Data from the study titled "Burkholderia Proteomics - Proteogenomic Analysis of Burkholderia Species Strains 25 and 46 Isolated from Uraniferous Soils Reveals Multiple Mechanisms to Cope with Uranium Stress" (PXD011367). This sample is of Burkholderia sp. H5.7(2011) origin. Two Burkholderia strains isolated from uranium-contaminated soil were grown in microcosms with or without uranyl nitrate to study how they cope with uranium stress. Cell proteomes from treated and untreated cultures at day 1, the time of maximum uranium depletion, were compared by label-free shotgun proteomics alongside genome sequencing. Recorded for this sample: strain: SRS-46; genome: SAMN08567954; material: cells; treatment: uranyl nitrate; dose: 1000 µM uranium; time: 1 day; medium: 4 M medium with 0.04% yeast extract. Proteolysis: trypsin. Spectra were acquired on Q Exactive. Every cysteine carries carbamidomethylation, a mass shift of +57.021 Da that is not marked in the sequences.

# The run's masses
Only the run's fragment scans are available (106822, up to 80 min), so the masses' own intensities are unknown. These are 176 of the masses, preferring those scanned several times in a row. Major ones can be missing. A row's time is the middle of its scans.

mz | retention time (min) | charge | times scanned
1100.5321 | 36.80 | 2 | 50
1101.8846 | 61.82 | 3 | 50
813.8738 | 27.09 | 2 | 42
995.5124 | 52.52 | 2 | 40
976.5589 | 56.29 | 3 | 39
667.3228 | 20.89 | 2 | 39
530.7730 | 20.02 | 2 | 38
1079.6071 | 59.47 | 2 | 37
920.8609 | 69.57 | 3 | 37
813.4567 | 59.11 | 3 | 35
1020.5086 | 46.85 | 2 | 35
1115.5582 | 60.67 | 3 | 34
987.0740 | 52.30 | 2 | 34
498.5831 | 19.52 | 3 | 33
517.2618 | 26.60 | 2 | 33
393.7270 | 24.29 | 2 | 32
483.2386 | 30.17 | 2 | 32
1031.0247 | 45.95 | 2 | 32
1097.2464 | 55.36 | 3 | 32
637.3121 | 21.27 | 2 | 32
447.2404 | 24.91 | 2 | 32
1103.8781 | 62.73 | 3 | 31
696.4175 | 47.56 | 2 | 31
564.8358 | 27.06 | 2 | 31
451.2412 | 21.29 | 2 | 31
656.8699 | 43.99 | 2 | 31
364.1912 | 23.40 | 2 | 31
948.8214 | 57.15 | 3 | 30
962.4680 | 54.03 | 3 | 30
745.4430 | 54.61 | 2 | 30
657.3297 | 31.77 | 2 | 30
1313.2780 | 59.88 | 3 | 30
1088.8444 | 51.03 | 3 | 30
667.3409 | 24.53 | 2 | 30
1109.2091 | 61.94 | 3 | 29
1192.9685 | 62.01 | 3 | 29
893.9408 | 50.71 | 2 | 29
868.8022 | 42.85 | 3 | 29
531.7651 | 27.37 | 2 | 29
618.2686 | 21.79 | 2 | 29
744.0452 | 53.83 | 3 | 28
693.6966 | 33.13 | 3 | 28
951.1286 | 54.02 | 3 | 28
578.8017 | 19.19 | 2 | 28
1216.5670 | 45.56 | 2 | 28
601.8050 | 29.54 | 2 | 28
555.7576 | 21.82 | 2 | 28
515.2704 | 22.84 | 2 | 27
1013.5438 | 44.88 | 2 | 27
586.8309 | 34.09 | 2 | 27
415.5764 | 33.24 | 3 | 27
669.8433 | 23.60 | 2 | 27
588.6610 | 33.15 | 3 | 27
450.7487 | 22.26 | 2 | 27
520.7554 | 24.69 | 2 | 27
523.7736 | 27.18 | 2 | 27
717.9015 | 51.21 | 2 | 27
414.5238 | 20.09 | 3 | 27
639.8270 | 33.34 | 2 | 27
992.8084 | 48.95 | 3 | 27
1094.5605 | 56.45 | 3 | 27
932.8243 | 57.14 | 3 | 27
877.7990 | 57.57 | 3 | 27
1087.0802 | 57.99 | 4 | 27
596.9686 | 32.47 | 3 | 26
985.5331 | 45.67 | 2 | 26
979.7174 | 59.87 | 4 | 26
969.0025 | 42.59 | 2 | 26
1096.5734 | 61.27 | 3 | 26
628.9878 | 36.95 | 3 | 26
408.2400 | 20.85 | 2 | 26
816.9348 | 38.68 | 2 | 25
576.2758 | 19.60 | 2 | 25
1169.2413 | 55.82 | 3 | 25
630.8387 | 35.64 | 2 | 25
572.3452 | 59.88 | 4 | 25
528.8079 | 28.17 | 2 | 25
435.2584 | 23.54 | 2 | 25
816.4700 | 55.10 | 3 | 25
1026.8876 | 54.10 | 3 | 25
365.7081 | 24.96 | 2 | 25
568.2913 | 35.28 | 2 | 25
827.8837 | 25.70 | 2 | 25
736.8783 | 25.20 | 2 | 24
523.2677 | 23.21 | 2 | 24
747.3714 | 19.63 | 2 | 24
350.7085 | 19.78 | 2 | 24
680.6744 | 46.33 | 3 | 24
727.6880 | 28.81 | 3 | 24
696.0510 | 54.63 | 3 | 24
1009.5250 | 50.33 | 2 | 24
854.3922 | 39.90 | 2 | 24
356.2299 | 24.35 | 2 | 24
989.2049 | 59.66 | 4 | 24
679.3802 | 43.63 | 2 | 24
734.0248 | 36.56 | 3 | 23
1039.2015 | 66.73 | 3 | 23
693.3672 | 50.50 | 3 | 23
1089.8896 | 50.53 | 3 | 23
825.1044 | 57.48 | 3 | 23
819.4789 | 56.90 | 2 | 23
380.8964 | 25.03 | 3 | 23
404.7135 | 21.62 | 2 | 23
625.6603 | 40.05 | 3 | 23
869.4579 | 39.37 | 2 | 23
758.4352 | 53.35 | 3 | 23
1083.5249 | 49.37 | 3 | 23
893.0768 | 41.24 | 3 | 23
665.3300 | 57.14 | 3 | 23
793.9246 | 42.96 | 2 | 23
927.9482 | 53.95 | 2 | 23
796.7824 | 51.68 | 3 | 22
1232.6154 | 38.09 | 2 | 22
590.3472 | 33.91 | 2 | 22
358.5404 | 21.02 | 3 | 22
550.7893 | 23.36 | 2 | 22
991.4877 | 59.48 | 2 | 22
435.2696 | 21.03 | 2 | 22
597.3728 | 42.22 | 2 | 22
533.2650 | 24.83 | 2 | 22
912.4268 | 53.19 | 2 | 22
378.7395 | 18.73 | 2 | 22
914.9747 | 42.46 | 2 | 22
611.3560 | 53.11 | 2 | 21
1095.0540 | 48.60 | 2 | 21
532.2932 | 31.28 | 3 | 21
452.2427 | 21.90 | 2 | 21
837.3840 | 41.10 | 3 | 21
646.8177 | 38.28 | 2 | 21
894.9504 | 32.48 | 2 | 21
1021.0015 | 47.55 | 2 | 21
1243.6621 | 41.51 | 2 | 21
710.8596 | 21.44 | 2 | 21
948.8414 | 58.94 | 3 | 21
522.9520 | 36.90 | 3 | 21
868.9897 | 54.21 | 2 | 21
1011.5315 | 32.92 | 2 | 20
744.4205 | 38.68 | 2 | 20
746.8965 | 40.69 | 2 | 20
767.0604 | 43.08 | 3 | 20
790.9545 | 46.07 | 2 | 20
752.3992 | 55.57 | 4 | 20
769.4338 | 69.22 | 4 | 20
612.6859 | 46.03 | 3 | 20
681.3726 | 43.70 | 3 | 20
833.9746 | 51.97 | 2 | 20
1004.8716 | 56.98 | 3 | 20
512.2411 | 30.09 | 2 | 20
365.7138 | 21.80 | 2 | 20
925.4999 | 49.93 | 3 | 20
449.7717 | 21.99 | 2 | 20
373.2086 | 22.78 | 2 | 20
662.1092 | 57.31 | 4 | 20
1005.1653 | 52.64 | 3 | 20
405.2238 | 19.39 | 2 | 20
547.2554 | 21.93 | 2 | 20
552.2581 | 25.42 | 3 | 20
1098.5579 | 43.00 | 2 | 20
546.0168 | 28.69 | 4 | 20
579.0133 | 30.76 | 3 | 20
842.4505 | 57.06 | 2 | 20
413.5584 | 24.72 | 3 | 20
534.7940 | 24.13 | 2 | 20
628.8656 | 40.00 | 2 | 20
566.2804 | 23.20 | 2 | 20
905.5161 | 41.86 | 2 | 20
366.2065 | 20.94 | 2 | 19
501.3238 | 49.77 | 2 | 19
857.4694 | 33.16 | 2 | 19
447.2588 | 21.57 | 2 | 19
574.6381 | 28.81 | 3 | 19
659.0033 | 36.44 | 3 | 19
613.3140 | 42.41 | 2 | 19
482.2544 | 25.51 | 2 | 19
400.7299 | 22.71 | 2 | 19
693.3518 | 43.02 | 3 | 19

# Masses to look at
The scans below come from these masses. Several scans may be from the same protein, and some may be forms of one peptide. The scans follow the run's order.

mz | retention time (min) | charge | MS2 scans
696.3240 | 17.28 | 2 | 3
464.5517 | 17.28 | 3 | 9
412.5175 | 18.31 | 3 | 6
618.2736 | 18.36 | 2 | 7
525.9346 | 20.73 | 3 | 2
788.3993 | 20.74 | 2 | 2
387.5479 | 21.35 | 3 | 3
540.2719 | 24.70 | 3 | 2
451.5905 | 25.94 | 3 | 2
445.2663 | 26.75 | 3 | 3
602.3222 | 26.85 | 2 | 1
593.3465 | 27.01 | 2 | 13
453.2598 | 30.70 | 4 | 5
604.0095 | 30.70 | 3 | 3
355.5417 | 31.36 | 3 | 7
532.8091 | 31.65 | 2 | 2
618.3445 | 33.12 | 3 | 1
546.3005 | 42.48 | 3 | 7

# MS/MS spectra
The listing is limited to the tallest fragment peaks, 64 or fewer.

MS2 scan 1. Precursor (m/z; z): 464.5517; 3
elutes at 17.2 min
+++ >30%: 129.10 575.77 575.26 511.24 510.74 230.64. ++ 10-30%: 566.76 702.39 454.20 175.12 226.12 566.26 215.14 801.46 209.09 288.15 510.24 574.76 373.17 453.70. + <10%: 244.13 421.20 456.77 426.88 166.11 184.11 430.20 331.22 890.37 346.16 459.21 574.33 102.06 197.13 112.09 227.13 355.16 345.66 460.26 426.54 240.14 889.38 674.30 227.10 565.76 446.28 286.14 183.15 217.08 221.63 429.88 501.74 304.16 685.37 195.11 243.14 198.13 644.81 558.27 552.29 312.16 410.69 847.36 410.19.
Proposed peptides: {"DKEISEDDERR": "high"}
Interpreted peaks:
102.06: immonium E
112.09: immonium R-NH3
166.11: y2++
175.12: y1
221.63: y3-H2O++
226.12: b2-H2O
227.10: b2-NH3
230.64: y3++
244.13: b2
288.15: y4++
331.22: y2
345.66: y5++
355.16: b3-H2O
373.17: b3
410.19: y6++
410.69: y6++ isotope
453.70: y7++
459.21: EISE internal
460.26: y3
510.24: y8++
565.76: y9-H2O++
574.76: y9++

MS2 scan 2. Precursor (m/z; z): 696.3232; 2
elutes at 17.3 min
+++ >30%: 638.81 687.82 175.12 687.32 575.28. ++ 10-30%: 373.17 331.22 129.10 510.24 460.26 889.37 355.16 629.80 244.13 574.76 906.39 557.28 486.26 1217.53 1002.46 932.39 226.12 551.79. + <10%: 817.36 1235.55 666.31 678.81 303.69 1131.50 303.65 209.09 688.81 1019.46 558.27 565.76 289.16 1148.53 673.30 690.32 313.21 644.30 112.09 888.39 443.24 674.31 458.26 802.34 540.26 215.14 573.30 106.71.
The same neutral mass as scan 1, at another charge and at about the same time. Recurring here: scan 1's b2, b3, y1, y2, y3, y8++ and y9++.
Proposed peptides: {"DKEISEDDERR": "high"}
Interpreted peaks:
112.09: immonium R-NH3
175.12: y1
226.12: b2-H2O
244.13: b2
313.21: y2-H2O
331.22: y2
355.16: b3-H2O
373.17: b3
443.24: y3-NH3
458.26: a4
460.26: y3
486.26: b4
510.24: y8++
557.28: y4-H2O
558.27: y4-NH3
565.76: y9-H2O++
573.30: b5
574.76: y9++
575.28: y4
629.80: y10-H2O++
638.81: y10++
673.30: y5-NH3
687.32: precursor-H2O++
687.82: precursor-NH3++
690.32: y5
802.34: y6-NH3
817.36: b7
888.39: y7-H2O
889.37: y7-NH3
906.39: y7
932.39: b8
1002.46: y8-NH3
1019.46: y8
1131.50: y9-NH3
1148.53: y9
1217.53: b10

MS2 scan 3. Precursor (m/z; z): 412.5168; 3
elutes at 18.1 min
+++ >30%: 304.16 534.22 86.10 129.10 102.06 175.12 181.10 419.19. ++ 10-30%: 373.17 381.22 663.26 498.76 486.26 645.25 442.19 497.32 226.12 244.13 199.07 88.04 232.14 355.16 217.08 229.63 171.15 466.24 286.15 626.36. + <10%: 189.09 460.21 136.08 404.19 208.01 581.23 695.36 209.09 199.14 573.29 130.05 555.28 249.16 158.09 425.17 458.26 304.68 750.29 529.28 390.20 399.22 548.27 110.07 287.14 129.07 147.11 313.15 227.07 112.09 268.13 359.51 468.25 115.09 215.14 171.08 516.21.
Relative to scan 2, the neutral mass is about 156.10 Da lighter. Shared peaks include scan 2's b2, b3, b4, b5 and y1. Shifted by that mass: that scan's y3 to 304.16 (y2 here), y4 to 419.19 (y3 here), y5 to 534.22 (y4 here), y7 to 750.29 (y6 here).
Proposed peptides: {"DKEISEDDER": "high"}
Interpreted peaks:
86.10: immonium L/I
88.04: a1
102.06: immonium E
112.09: immonium R-NH3
158.09: y1-NH3
175.12: y1
189.09: SE-CO internal
199.07: SE-H2O internal
217.08: SE internal
226.12: b2-H2O
244.13: b2
286.15: y2-H2O
304.16: y2
373.17: b3
419.19: y3
458.26: a4
468.25: b4-H2O
486.26: b4
516.21: y4-H2O
534.22: y4
555.28: b5-H2O
573.29: b5
645.25: y5-H2O
663.26: y5
750.29: y6

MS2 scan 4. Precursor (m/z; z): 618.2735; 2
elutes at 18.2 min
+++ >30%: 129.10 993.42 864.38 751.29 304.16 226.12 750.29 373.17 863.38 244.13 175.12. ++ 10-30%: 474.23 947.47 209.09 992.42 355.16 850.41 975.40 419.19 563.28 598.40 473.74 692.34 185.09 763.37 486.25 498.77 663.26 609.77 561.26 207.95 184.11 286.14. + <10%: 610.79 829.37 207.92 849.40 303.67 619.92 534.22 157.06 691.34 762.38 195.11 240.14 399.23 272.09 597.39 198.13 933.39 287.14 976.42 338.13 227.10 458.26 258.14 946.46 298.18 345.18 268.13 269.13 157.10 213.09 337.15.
Same neutral mass as scan 3, in a different charge state and at about the same time. The peaks in common include scan 3's b3, b4, y1, y2, y3, y4, y5 and y6.
Proposed peptides: {"DKEISEDDER": "high"}
Interpreted peaks:
175.12: y1
226.12: b2-H2O
227.10: b2-NH3
240.14: KE-H2O internal
244.13: b2
258.14: KE internal
304.16: y2
345.18: a3
355.16: b3-H2O
373.17: b3
419.19: y3
458.26: a4
486.25: b4
534.22: y4
663.26: y5
750.29: y6
863.38: y7
992.42: y8

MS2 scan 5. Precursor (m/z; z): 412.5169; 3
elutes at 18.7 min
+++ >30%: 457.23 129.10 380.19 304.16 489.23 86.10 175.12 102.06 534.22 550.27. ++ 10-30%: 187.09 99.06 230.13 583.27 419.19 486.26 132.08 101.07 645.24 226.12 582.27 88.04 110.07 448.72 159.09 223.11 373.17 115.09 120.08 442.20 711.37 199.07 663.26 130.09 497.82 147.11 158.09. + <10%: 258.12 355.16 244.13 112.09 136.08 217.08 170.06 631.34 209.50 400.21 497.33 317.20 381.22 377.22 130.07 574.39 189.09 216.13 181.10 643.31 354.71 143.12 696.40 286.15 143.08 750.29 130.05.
Same precursor as scan 3. The peaks in common include scan 3's b3, b4, y1, y2, y3, y4, y5 and y6.
Proposed peptides: {"DKEISEDDER": "high"}
Interpreted peaks:
86.10: immonium L/I
88.04: a1
102.06: immonium E
112.09: immonium R-NH3
158.09: y1-NH3
175.12: y1
187.09: b3++
216.13: a2
226.12: b2-H2O
244.13: b2
286.15: y2-H2O
304.16: y2
355.16: b3-H2O
373.17: b3
419.19: y3
486.26: b4
534.22: y4
645.24: y5-H2O
663.26: y5
750.29: y6

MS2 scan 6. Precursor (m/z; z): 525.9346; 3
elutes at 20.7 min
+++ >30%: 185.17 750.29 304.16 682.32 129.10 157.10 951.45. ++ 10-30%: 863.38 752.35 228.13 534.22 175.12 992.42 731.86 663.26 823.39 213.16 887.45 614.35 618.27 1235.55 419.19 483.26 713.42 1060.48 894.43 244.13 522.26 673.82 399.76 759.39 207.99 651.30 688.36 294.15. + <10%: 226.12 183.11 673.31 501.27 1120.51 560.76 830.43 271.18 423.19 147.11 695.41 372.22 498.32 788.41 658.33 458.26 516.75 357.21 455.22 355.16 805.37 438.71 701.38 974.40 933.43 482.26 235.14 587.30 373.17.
Compared with scan 4, the neutral mass is about 340.25 Da heavier. Recurring here: that scan's y1, y2, y3, y4, y5, y6, y7 and y8. Moved by the same mass: scan 4's b3 to 713.42 (b6 here).
Proposed peptides: {"LVKDKEISEDDER": "high"}
Interpreted peaks:
175.12: y1
185.17: a2
213.16: b2
244.13: KD internal
304.16: y2
355.16: DKE-H2O internal
357.21: b6++
372.22: KDK internal
373.17: DKE internal
419.19: y3
455.22: y11+++
458.26: KEIS internal
501.27: KDKE internal
534.22: y4
560.76: y9++
618.27: y10++
663.26: y5
673.31: y11-H2O++
673.82: y11-H2O++ isotope
682.32: y11++
695.41: b6-H2O
713.42: b6
731.86: y12++
750.29: y6
863.38: y7
974.40: y8-H2O
992.42: y8
1120.51: y9
1235.55: y10
Likely interfering peptide: VGAATEVEM(+15.99)K [z=2] - y1 147.11, b2 157.10, b3 228.13, y2 294.15, y3 423.19, y4 522.26, y5 651.30, y6 752.35, y7 823.39, y9 951.45

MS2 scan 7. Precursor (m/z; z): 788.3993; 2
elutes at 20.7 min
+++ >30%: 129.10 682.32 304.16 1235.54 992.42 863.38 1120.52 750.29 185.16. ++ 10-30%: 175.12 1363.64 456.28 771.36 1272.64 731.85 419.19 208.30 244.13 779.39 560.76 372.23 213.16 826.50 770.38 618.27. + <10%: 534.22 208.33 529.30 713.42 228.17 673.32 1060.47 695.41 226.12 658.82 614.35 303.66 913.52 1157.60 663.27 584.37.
The same neutral mass as scan 6, in a different charge state and at about the same time. Recurring here: scan 6's y7, y8, y9, y9++, y10, y10++, y11++ and y12++.
Proposed peptides: {"LVKDKEISEDDER": "high"}
Interpreted peaks:
175.12: y1
185.16: a2
213.16: b2
228.17: VK internal
244.13: KD internal
304.16: y2
372.23: KDK internal
419.19: y3
456.28: b4
534.22: y4
560.76: y9++
584.37: b5
618.27: y10++
663.27: y5
673.32: y11-H2O++
682.32: y11++
695.41: b6-H2O
713.42: b6
731.85: y12++
750.29: y6
779.39: precursor-H2O++
826.50: b7
863.38: y7
992.42: y8
1120.52: y9
1157.60: b10
1235.54: y10
1272.64: b11
1363.64: y11

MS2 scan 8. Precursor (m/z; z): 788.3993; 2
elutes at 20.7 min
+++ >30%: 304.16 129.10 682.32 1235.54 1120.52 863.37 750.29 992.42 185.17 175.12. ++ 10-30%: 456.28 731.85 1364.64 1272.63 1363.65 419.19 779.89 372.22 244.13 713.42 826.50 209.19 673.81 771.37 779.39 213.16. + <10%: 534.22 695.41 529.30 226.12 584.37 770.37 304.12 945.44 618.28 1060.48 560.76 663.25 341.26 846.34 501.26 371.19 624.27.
Same precursor as scan 7 and at about the same time. Shared peaks include that scan's y8, y9, y9++, y10, y10++, y11, y11++ and y12++.
Proposed peptides: {"LVKDKEISEDDER": "high"}
Interpreted peaks:
175.12: y1
185.17: a2
213.16: b2
244.13: KD internal
304.16: y2
341.26: b3
372.22: KDK internal
419.19: y3
456.28: b4
534.22: y4
560.76: y9++
584.37: b5
618.28: y10++
663.25: y5
673.81: y11-NH3++
682.32: y11++
695.41: b6-H2O
713.42: b6
731.85: y12++
750.29: y6
779.39: precursor-H2O++
779.89: precursor-NH3++
826.50: b7
846.34: y7-NH3
863.37: y7
992.42: y8
1120.52: y9
1235.54: y10
1272.63: b11
1363.65: y11

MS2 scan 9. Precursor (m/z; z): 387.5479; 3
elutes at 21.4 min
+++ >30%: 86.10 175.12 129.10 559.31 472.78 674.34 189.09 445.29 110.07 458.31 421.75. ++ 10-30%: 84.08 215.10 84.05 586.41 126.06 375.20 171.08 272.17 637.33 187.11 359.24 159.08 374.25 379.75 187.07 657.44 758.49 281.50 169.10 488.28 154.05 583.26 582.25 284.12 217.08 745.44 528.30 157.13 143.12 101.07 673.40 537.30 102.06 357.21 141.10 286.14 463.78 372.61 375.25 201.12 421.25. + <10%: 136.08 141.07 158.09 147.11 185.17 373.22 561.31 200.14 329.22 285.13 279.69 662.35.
Proposed peptides: {"SEGETAKVAIR": "high"}
Interpreted peaks:
84.05: immonium E-H2O
84.08: immonium K-NH3
86.10: immonium L/I
102.06: immonium E
158.09: y1-NH3
175.12: y1
189.09: a2
217.08: b2
329.22: y6++
359.24: y3
379.75: y7++
458.31: y4
463.78: y9-H2O++
472.78: y9++
528.30: y10-H2O++
537.30: y10++
586.41: y5
657.44: y6
758.49: y7

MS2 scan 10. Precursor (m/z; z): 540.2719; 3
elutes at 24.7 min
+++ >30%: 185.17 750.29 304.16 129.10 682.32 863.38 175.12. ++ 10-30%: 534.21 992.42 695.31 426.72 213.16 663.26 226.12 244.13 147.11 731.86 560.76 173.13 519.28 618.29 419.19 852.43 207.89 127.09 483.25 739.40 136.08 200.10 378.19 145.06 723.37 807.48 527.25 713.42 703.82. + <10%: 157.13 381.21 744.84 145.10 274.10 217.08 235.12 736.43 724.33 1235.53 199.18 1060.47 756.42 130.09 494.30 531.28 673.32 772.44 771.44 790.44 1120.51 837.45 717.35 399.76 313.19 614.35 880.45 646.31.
Relative to scan 7, the neutral mass is about 43.01 Da heavier. The peaks in common include that scan's y7, y8, y9, y9++, y10, y10++, y11++ and y12++. Shifted by that mass: that scan's b6 to 756.42.
Proposed peptides: {"(+43.01)-LVKDKEISEDDER": "low", "LVK(+43.01)DKEISEDDER": "low"}
Localization is not certain.
Interpreted peaks (first sequence):
129.10: a1
175.12: y1
217.08: SE internal
244.13: KD internal
304.16: y2
419.19: y3
534.21: y4
560.76: y9++
618.29: y10++
663.26: y5
673.32: y11-H2O++
682.32: y11++
731.86: y12++
739.40: b6-NH3
750.29: y6
756.42: b6
863.38: y7
992.42: y8
1120.51: y9
1235.53: y10

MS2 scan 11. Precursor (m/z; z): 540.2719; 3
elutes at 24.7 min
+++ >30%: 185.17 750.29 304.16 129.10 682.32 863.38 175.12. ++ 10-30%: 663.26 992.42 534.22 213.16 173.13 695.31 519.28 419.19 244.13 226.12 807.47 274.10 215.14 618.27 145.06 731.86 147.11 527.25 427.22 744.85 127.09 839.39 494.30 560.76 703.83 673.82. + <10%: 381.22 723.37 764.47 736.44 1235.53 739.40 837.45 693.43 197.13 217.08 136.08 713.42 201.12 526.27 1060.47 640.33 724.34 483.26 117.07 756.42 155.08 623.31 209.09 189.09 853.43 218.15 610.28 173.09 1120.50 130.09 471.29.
Compared with scan 7, the neutral mass is about 43.01 Da heavier. The peaks in common include scan 7's y7, y8, y9, y9++, y10, y10++, y11++ and y12++. Moved by the same mass: that scan's b6 to 756.42.
Proposed peptides: {"(+43.01)-LVKDKEISEDDER": "low", "LVK(+43.01)DKEISEDDER": "very low"}
Localization is not certain.
Interpreted peaks (first sequence):
129.10: a1
173.13: IS-CO internal
175.12: y1
189.09: SE-CO internal
201.12: IS internal
217.08: SE internal
244.13: KD internal
304.16: y2
419.19: y3
471.29: VKDK internal
534.22: y4
560.76: y9++
618.27: y10++
663.26: y5
682.32: y11++
731.86: y12++
739.40: b6-NH3
750.29: y6
756.42: b6
863.38: y7
992.42: y8
1120.50: y9
1235.53: y10

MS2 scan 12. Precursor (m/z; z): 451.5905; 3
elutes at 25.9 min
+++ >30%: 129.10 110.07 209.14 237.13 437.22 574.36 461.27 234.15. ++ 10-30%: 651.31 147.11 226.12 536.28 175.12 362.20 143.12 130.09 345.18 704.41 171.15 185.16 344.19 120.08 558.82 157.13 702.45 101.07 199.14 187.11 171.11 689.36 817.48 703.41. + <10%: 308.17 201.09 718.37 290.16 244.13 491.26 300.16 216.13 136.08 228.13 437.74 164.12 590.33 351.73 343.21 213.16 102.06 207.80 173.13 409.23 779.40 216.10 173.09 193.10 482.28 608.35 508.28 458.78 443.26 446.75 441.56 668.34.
Proposed peptides: {"HVAEVDKLVQSK": "high"}
Interpreted peaks:
101.07: immonium Q
102.06: immonium E
110.07: immonium H
129.10: y1-H2O
130.09: y1-NH3
143.12: VA-CO internal
147.11: y1
171.11: VA internal
173.09: y3-NH3++
185.16: LV-CO internal
201.09: AE internal
209.14: a2
213.16: LV internal
216.10: QS internal
216.13: y2-H2O
228.13: VQ internal
234.15: y2
237.13: b2
244.13: DK internal
290.16: b3-H2O
300.16: VAE internal
308.17: b3
343.21: y6-NH3++
344.19: y3-H2O
345.18: y3-NH3
351.73: y6++
362.20: y3
437.22: b4
437.74: b8-H2O++
446.75: b8++
458.78: y8++
461.27: y4
536.28: b5
558.82: y10++
574.36: y5
608.35: y11++
651.31: b6
702.45: y6
779.40: b7
817.48: y7

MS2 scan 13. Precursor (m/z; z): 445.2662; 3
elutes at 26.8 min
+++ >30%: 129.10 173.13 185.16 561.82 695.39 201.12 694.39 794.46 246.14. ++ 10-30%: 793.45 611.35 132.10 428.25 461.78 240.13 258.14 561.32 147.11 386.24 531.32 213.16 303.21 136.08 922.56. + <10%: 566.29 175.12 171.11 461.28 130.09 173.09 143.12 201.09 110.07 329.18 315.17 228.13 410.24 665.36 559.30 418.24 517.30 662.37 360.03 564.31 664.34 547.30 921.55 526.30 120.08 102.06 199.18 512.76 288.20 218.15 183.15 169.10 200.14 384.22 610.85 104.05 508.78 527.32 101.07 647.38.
Proposed peptides: none found

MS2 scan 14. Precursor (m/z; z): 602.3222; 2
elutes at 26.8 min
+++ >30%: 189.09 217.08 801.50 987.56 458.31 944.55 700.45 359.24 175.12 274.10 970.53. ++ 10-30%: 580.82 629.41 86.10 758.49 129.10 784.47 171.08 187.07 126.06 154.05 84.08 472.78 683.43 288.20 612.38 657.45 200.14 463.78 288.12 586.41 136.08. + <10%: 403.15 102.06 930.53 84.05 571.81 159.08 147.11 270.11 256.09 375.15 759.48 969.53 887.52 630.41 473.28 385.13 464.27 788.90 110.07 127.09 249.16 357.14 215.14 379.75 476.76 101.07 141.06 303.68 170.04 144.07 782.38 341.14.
Against scan 9, the neutral mass is about 43.01 Da heavier. The peaks in common include scan 9's b2, y1, y3 and y4. Moved by the same mass: that scan's y5 to 629.41, y6 to 700.45, y7 to 801.50.
Proposed peptides: {"SEGETAK(+43.01)VAIR": "fairly high"}
Interpreted peaks:
84.05: immonium E-H2O
86.10: immonium L/I
102.06: immonium E
159.08: EG-CO internal
175.12: y1
187.07: EG internal
189.09: a2
217.08: b2
256.09: b3-H2O
270.11: GET-H2O internal
274.10: b3
288.12: GET internal
288.20: y2
359.24: y3
385.13: b4-H2O
403.15: b4
458.31: y4
612.38: y5-NH3
629.41: y5
683.43: y6-NH3
700.45: y6
784.47: y7-NH3
801.50: y7
930.53: y8
970.53: y9-NH3
987.56: y9

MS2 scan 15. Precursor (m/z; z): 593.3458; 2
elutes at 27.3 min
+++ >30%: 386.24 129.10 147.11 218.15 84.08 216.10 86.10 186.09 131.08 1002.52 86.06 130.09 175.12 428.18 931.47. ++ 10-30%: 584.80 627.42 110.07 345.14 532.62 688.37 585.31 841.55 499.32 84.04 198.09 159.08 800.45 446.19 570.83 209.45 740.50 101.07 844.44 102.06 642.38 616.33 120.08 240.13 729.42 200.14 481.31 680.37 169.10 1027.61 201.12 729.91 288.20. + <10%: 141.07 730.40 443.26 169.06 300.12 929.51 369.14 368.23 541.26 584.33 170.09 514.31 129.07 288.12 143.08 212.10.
Proposed peptides: unassigned

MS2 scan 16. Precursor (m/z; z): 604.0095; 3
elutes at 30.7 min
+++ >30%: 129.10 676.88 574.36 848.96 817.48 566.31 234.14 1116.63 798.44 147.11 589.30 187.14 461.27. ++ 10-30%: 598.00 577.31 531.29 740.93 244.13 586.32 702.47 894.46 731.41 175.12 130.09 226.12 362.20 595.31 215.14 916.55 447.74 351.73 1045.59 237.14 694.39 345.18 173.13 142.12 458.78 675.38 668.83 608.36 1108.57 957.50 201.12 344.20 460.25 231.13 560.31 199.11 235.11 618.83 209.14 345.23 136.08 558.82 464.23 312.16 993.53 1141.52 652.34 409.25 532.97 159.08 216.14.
Compared with scan 12, this peptide measures about 457.26 Da heavier. Shared peaks include that scan's y3, y4, y5, y6++, y7, y8++, y10++ and y11++. Shifted by that mass, divided by the ion's charge: that scan's b2 to 694.39 (b6 here), b4 to 894.46 (b8 here), b5 to 993.53 (b9 here), b6 to 1108.57 (b10 here), b8++ to 675.38 (b12++ here).
Proposed peptides: {"LTDKHVAEVDKLVQSK": "high"}
Interpreted peaks:
129.10: y1-H2O
130.09: y1-NH3
147.11: y1
187.14: a2
209.14: HV-CO internal
215.14: b2
216.14: y2-H2O
234.14: y2
237.14: HV internal
244.13: DK internal
312.16: b3-H2O
344.20: y3-H2O
345.18: y3-NH3
351.73: y6++
362.20: y3
409.25: y7++
447.74: b8++
458.78: y8++
461.27: y4
558.82: y10++
566.31: y15+++
574.36: y5
577.31: b5-H2O
598.00: precursor-H2O+++
608.36: y11++
618.83: b11++
675.38: b12++
676.88: y12++
694.39: b6
740.93: y13++
798.44: y14++
817.48: y7
848.96: y15++
894.46: b8
916.55: y8
993.53: b9
1045.59: y9
1108.57: b10
1116.63: y10

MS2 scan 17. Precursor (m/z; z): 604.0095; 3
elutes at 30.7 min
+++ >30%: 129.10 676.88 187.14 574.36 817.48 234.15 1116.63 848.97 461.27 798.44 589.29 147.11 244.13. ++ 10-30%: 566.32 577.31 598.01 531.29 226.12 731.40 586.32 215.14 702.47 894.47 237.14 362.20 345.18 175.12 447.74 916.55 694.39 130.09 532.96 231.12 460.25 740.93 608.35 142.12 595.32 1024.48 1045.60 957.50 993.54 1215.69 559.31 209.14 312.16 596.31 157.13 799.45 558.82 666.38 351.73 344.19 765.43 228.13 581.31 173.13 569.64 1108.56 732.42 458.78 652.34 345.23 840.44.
Same precursor as scan 16 and at about the same time. Shared peaks include scan 16's y10, y10++, y11++, y12++, y13++, y14++, y15++ and y15+++.
Proposed peptides: {"LTDKHVAEVDKLVQSK": "high"}
Interpreted peaks:
129.10: y1-H2O
130.09: y1-NH3
147.11: y1
187.14: a2
209.14: HV-CO internal
215.14: b2
228.13: VQ internal
234.15: y2
237.14: HV internal
244.13: DK internal
312.16: b3-H2O
344.19: y3-H2O
345.18: y3-NH3
351.73: y6++
362.20: y3
447.74: b8++
458.78: y8++
461.27: y4
558.82: y10++
566.32: y15+++
574.36: y5
577.31: b5-H2O
595.32: b5
598.01: precursor-H2O+++
608.35: y11++
666.38: b12-H2O++
676.88: y12++
694.39: b6
732.42: y13-NH3++
740.93: y13++
765.43: b7
798.44: y14++
817.48: y7
848.97: y15++
894.47: b8
916.55: y8
993.54: b9
1108.56: b10
1116.63: y10
1215.69: y11

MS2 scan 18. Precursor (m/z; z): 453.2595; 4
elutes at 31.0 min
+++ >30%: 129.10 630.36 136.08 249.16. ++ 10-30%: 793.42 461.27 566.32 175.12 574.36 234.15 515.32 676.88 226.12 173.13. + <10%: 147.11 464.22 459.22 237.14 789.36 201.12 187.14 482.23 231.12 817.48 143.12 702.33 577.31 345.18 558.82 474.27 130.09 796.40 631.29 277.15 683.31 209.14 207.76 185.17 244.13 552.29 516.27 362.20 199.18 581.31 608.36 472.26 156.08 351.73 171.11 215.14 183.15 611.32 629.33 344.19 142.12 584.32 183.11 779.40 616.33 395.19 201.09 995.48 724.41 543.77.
Same neutral mass as scan 16, at another charge and at about the same time. The peaks in common include that scan's y4, y5, y6++, y7, y10++, y11++, y12++ and y15+++.
Proposed peptides: {"LTDKHVAEVDKLVQSK": "high"}
Interpreted peaks:
129.10: y1-H2O
130.09: y1-NH3
147.11: y1
187.14: a2
215.14: b2
234.15: y2
344.19: y3-H2O
345.18: y3-NH3
351.73: y6++
362.20: y3
461.27: y4
558.82: y10++
566.32: y15+++
574.36: y5
577.31: b5-H2O
608.36: y11++
676.88: y12++
817.48: y7

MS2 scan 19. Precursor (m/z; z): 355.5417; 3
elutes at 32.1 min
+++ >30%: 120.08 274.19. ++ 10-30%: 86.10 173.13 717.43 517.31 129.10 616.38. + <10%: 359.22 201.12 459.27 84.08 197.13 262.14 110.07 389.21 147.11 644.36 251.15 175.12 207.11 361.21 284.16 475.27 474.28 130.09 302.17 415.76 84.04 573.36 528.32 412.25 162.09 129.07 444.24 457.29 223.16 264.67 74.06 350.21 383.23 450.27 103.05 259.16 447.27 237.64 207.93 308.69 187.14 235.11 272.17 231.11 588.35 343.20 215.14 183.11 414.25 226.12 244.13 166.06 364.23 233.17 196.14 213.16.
Proposed peptides: {"FSLTVKDVR": "high"}
Interpreted peaks:
74.06: immonium T
84.08: immonium K-NH3
86.10: immonium L/I
120.08: immonium F
173.13: SL-CO internal
175.12: y1
183.11: SL-H2O internal
187.14: LT-CO internal
197.13: LT-H2O internal
201.12: SL internal
207.11: a2
215.14: LT internal
235.11: b2
244.13: KD internal
259.16: y4++
274.19: y2
284.16: SLT-H2O internal
302.17: SLT internal
308.69: y5++
343.20: VKD internal
350.21: y6-H2O++
359.22: y6++
389.21: y3
415.76: y7++
444.24: TVKD internal
450.27: y8-H2O++
459.27: y8++
517.31: y4
616.38: y5
717.43: y6

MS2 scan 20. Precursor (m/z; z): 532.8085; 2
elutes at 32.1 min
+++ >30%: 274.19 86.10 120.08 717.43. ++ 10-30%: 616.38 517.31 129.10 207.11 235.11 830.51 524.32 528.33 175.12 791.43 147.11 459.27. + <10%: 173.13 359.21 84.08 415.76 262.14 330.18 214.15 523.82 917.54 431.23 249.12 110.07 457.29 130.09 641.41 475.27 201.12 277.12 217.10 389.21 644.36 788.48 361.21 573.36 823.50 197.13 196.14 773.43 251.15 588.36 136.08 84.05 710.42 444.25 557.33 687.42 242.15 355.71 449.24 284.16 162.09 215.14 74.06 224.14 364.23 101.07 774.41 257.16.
Same neutral mass as scan 19, in a different charge state and at about the same time. Recurring here: that scan's y2, y3, y4, y5, y6, y6++, y7++ and y8++.
Proposed peptides: {"FSLTVKDVR": "high"}
Interpreted peaks:
74.06: immonium T
84.08: immonium K-NH3
86.10: immonium L/I
120.08: immonium F
173.13: SL-CO internal
175.12: y1
197.13: LT-H2O internal
201.12: SL internal
207.11: a2
215.14: LT internal
217.10: b2-H2O
235.11: b2
257.16: y2-NH3
274.19: y2
330.18: b3-H2O
359.21: y6++
389.21: y3
415.76: y7++
431.23: b4-H2O
444.25: TVKD internal
449.24: b4
459.27: y8++
517.31: y4
616.38: y5
717.43: y6
773.43: b7-H2O
791.43: b7
830.51: y7
917.54: y8

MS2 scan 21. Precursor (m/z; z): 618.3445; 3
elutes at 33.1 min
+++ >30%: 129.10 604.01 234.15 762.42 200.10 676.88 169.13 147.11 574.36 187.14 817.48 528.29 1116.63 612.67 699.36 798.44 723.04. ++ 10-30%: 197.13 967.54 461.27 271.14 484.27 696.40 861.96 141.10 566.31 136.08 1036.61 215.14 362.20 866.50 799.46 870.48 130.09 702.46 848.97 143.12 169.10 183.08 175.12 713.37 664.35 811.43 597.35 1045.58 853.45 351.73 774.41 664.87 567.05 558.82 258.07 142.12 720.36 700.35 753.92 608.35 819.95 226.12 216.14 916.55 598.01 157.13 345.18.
Against scan 18, the neutral mass is about 43.00 Da heavier. Shared peaks include that scan's y3, y4, y5, y6++, y7, y10++, y11++ and y12++.
Proposed peptides: {"LTDK(+43.01)HVAEVDKLVQSK": "fairly high"}
Interpreted peaks:
129.10: y1-H2O
130.09: y1-NH3
147.11: y1
187.14: a2
197.13: b2-H2O
215.14: b2
216.14: y2-H2O
234.15: y2
345.18: y3-NH3
351.73: y6++
362.20: y3
461.27: y4
558.82: y10++
574.36: y5
608.35: y11++
612.67: precursor-NH3+++
676.88: y12++
702.46: y6
720.36: b6-NH3
753.92: y13-NH3++
799.46: y7-H2O
811.43: y14-NH3++
817.48: y7
819.95: y14++
861.96: y15-NH3++
916.55: y8
1045.58: y9
1116.63: y10

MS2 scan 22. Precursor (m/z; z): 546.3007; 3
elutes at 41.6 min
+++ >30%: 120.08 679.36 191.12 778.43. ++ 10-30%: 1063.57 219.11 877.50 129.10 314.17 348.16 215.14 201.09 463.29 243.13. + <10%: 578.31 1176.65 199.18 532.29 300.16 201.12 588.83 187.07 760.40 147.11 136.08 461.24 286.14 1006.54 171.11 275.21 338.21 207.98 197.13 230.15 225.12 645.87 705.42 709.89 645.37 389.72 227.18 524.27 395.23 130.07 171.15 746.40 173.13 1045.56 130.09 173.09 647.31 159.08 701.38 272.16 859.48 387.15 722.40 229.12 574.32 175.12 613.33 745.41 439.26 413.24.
Proposed peptides: no confident match

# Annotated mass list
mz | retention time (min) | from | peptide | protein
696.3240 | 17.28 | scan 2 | DKEISEDDERR | frr
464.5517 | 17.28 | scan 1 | DKEISEDDERR | frr
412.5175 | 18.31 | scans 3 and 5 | DKEISEDDER | frr
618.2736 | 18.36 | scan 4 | DKEISEDDER | frr
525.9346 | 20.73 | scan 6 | LVKDKEISEDDER | frr
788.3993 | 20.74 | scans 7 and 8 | LVKDKEISEDDER | frr
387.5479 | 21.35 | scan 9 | SEGETAKVAIR | frr
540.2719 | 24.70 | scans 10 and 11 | (+43.01)-LVKDKEISEDDER (site uncertain) | frr
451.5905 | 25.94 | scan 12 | HVAEVDKLVQSK | frr
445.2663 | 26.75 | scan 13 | unassigned | -
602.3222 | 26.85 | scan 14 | SEGETAK(+43.01)VAIR | frr
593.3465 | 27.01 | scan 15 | unassigned | -
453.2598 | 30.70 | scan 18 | LTDKHVAEVDKLVQSK | frr
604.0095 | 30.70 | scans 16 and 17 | LTDKHVAEVDKLVQSK | frr
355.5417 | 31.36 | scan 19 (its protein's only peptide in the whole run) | FSLTVKDVR | peptidylprolyl isomerase (A0A125G2Z7) (rests on one peptide)
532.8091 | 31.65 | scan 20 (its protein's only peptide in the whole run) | FSLTVKDVR | peptidylprolyl isomerase (A0A125G2Z7) (rests on one peptide)
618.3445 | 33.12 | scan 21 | LTDK(+43.01)HVAEVDKLVQSK | frr
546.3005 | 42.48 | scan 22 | unassigned | -

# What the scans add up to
- Scans 1, 2, 3, 4, 5, 6, 7, 8, 9, 10, 11, 12, 14, 16, 17, 18 and 21: 6 peptides of Ribosome-recycling factor (frr, A0AAW3N901, Burkholderia ubonensis). These scans cover residues 120-130, 143-156 and 164-179 of its 186 residues.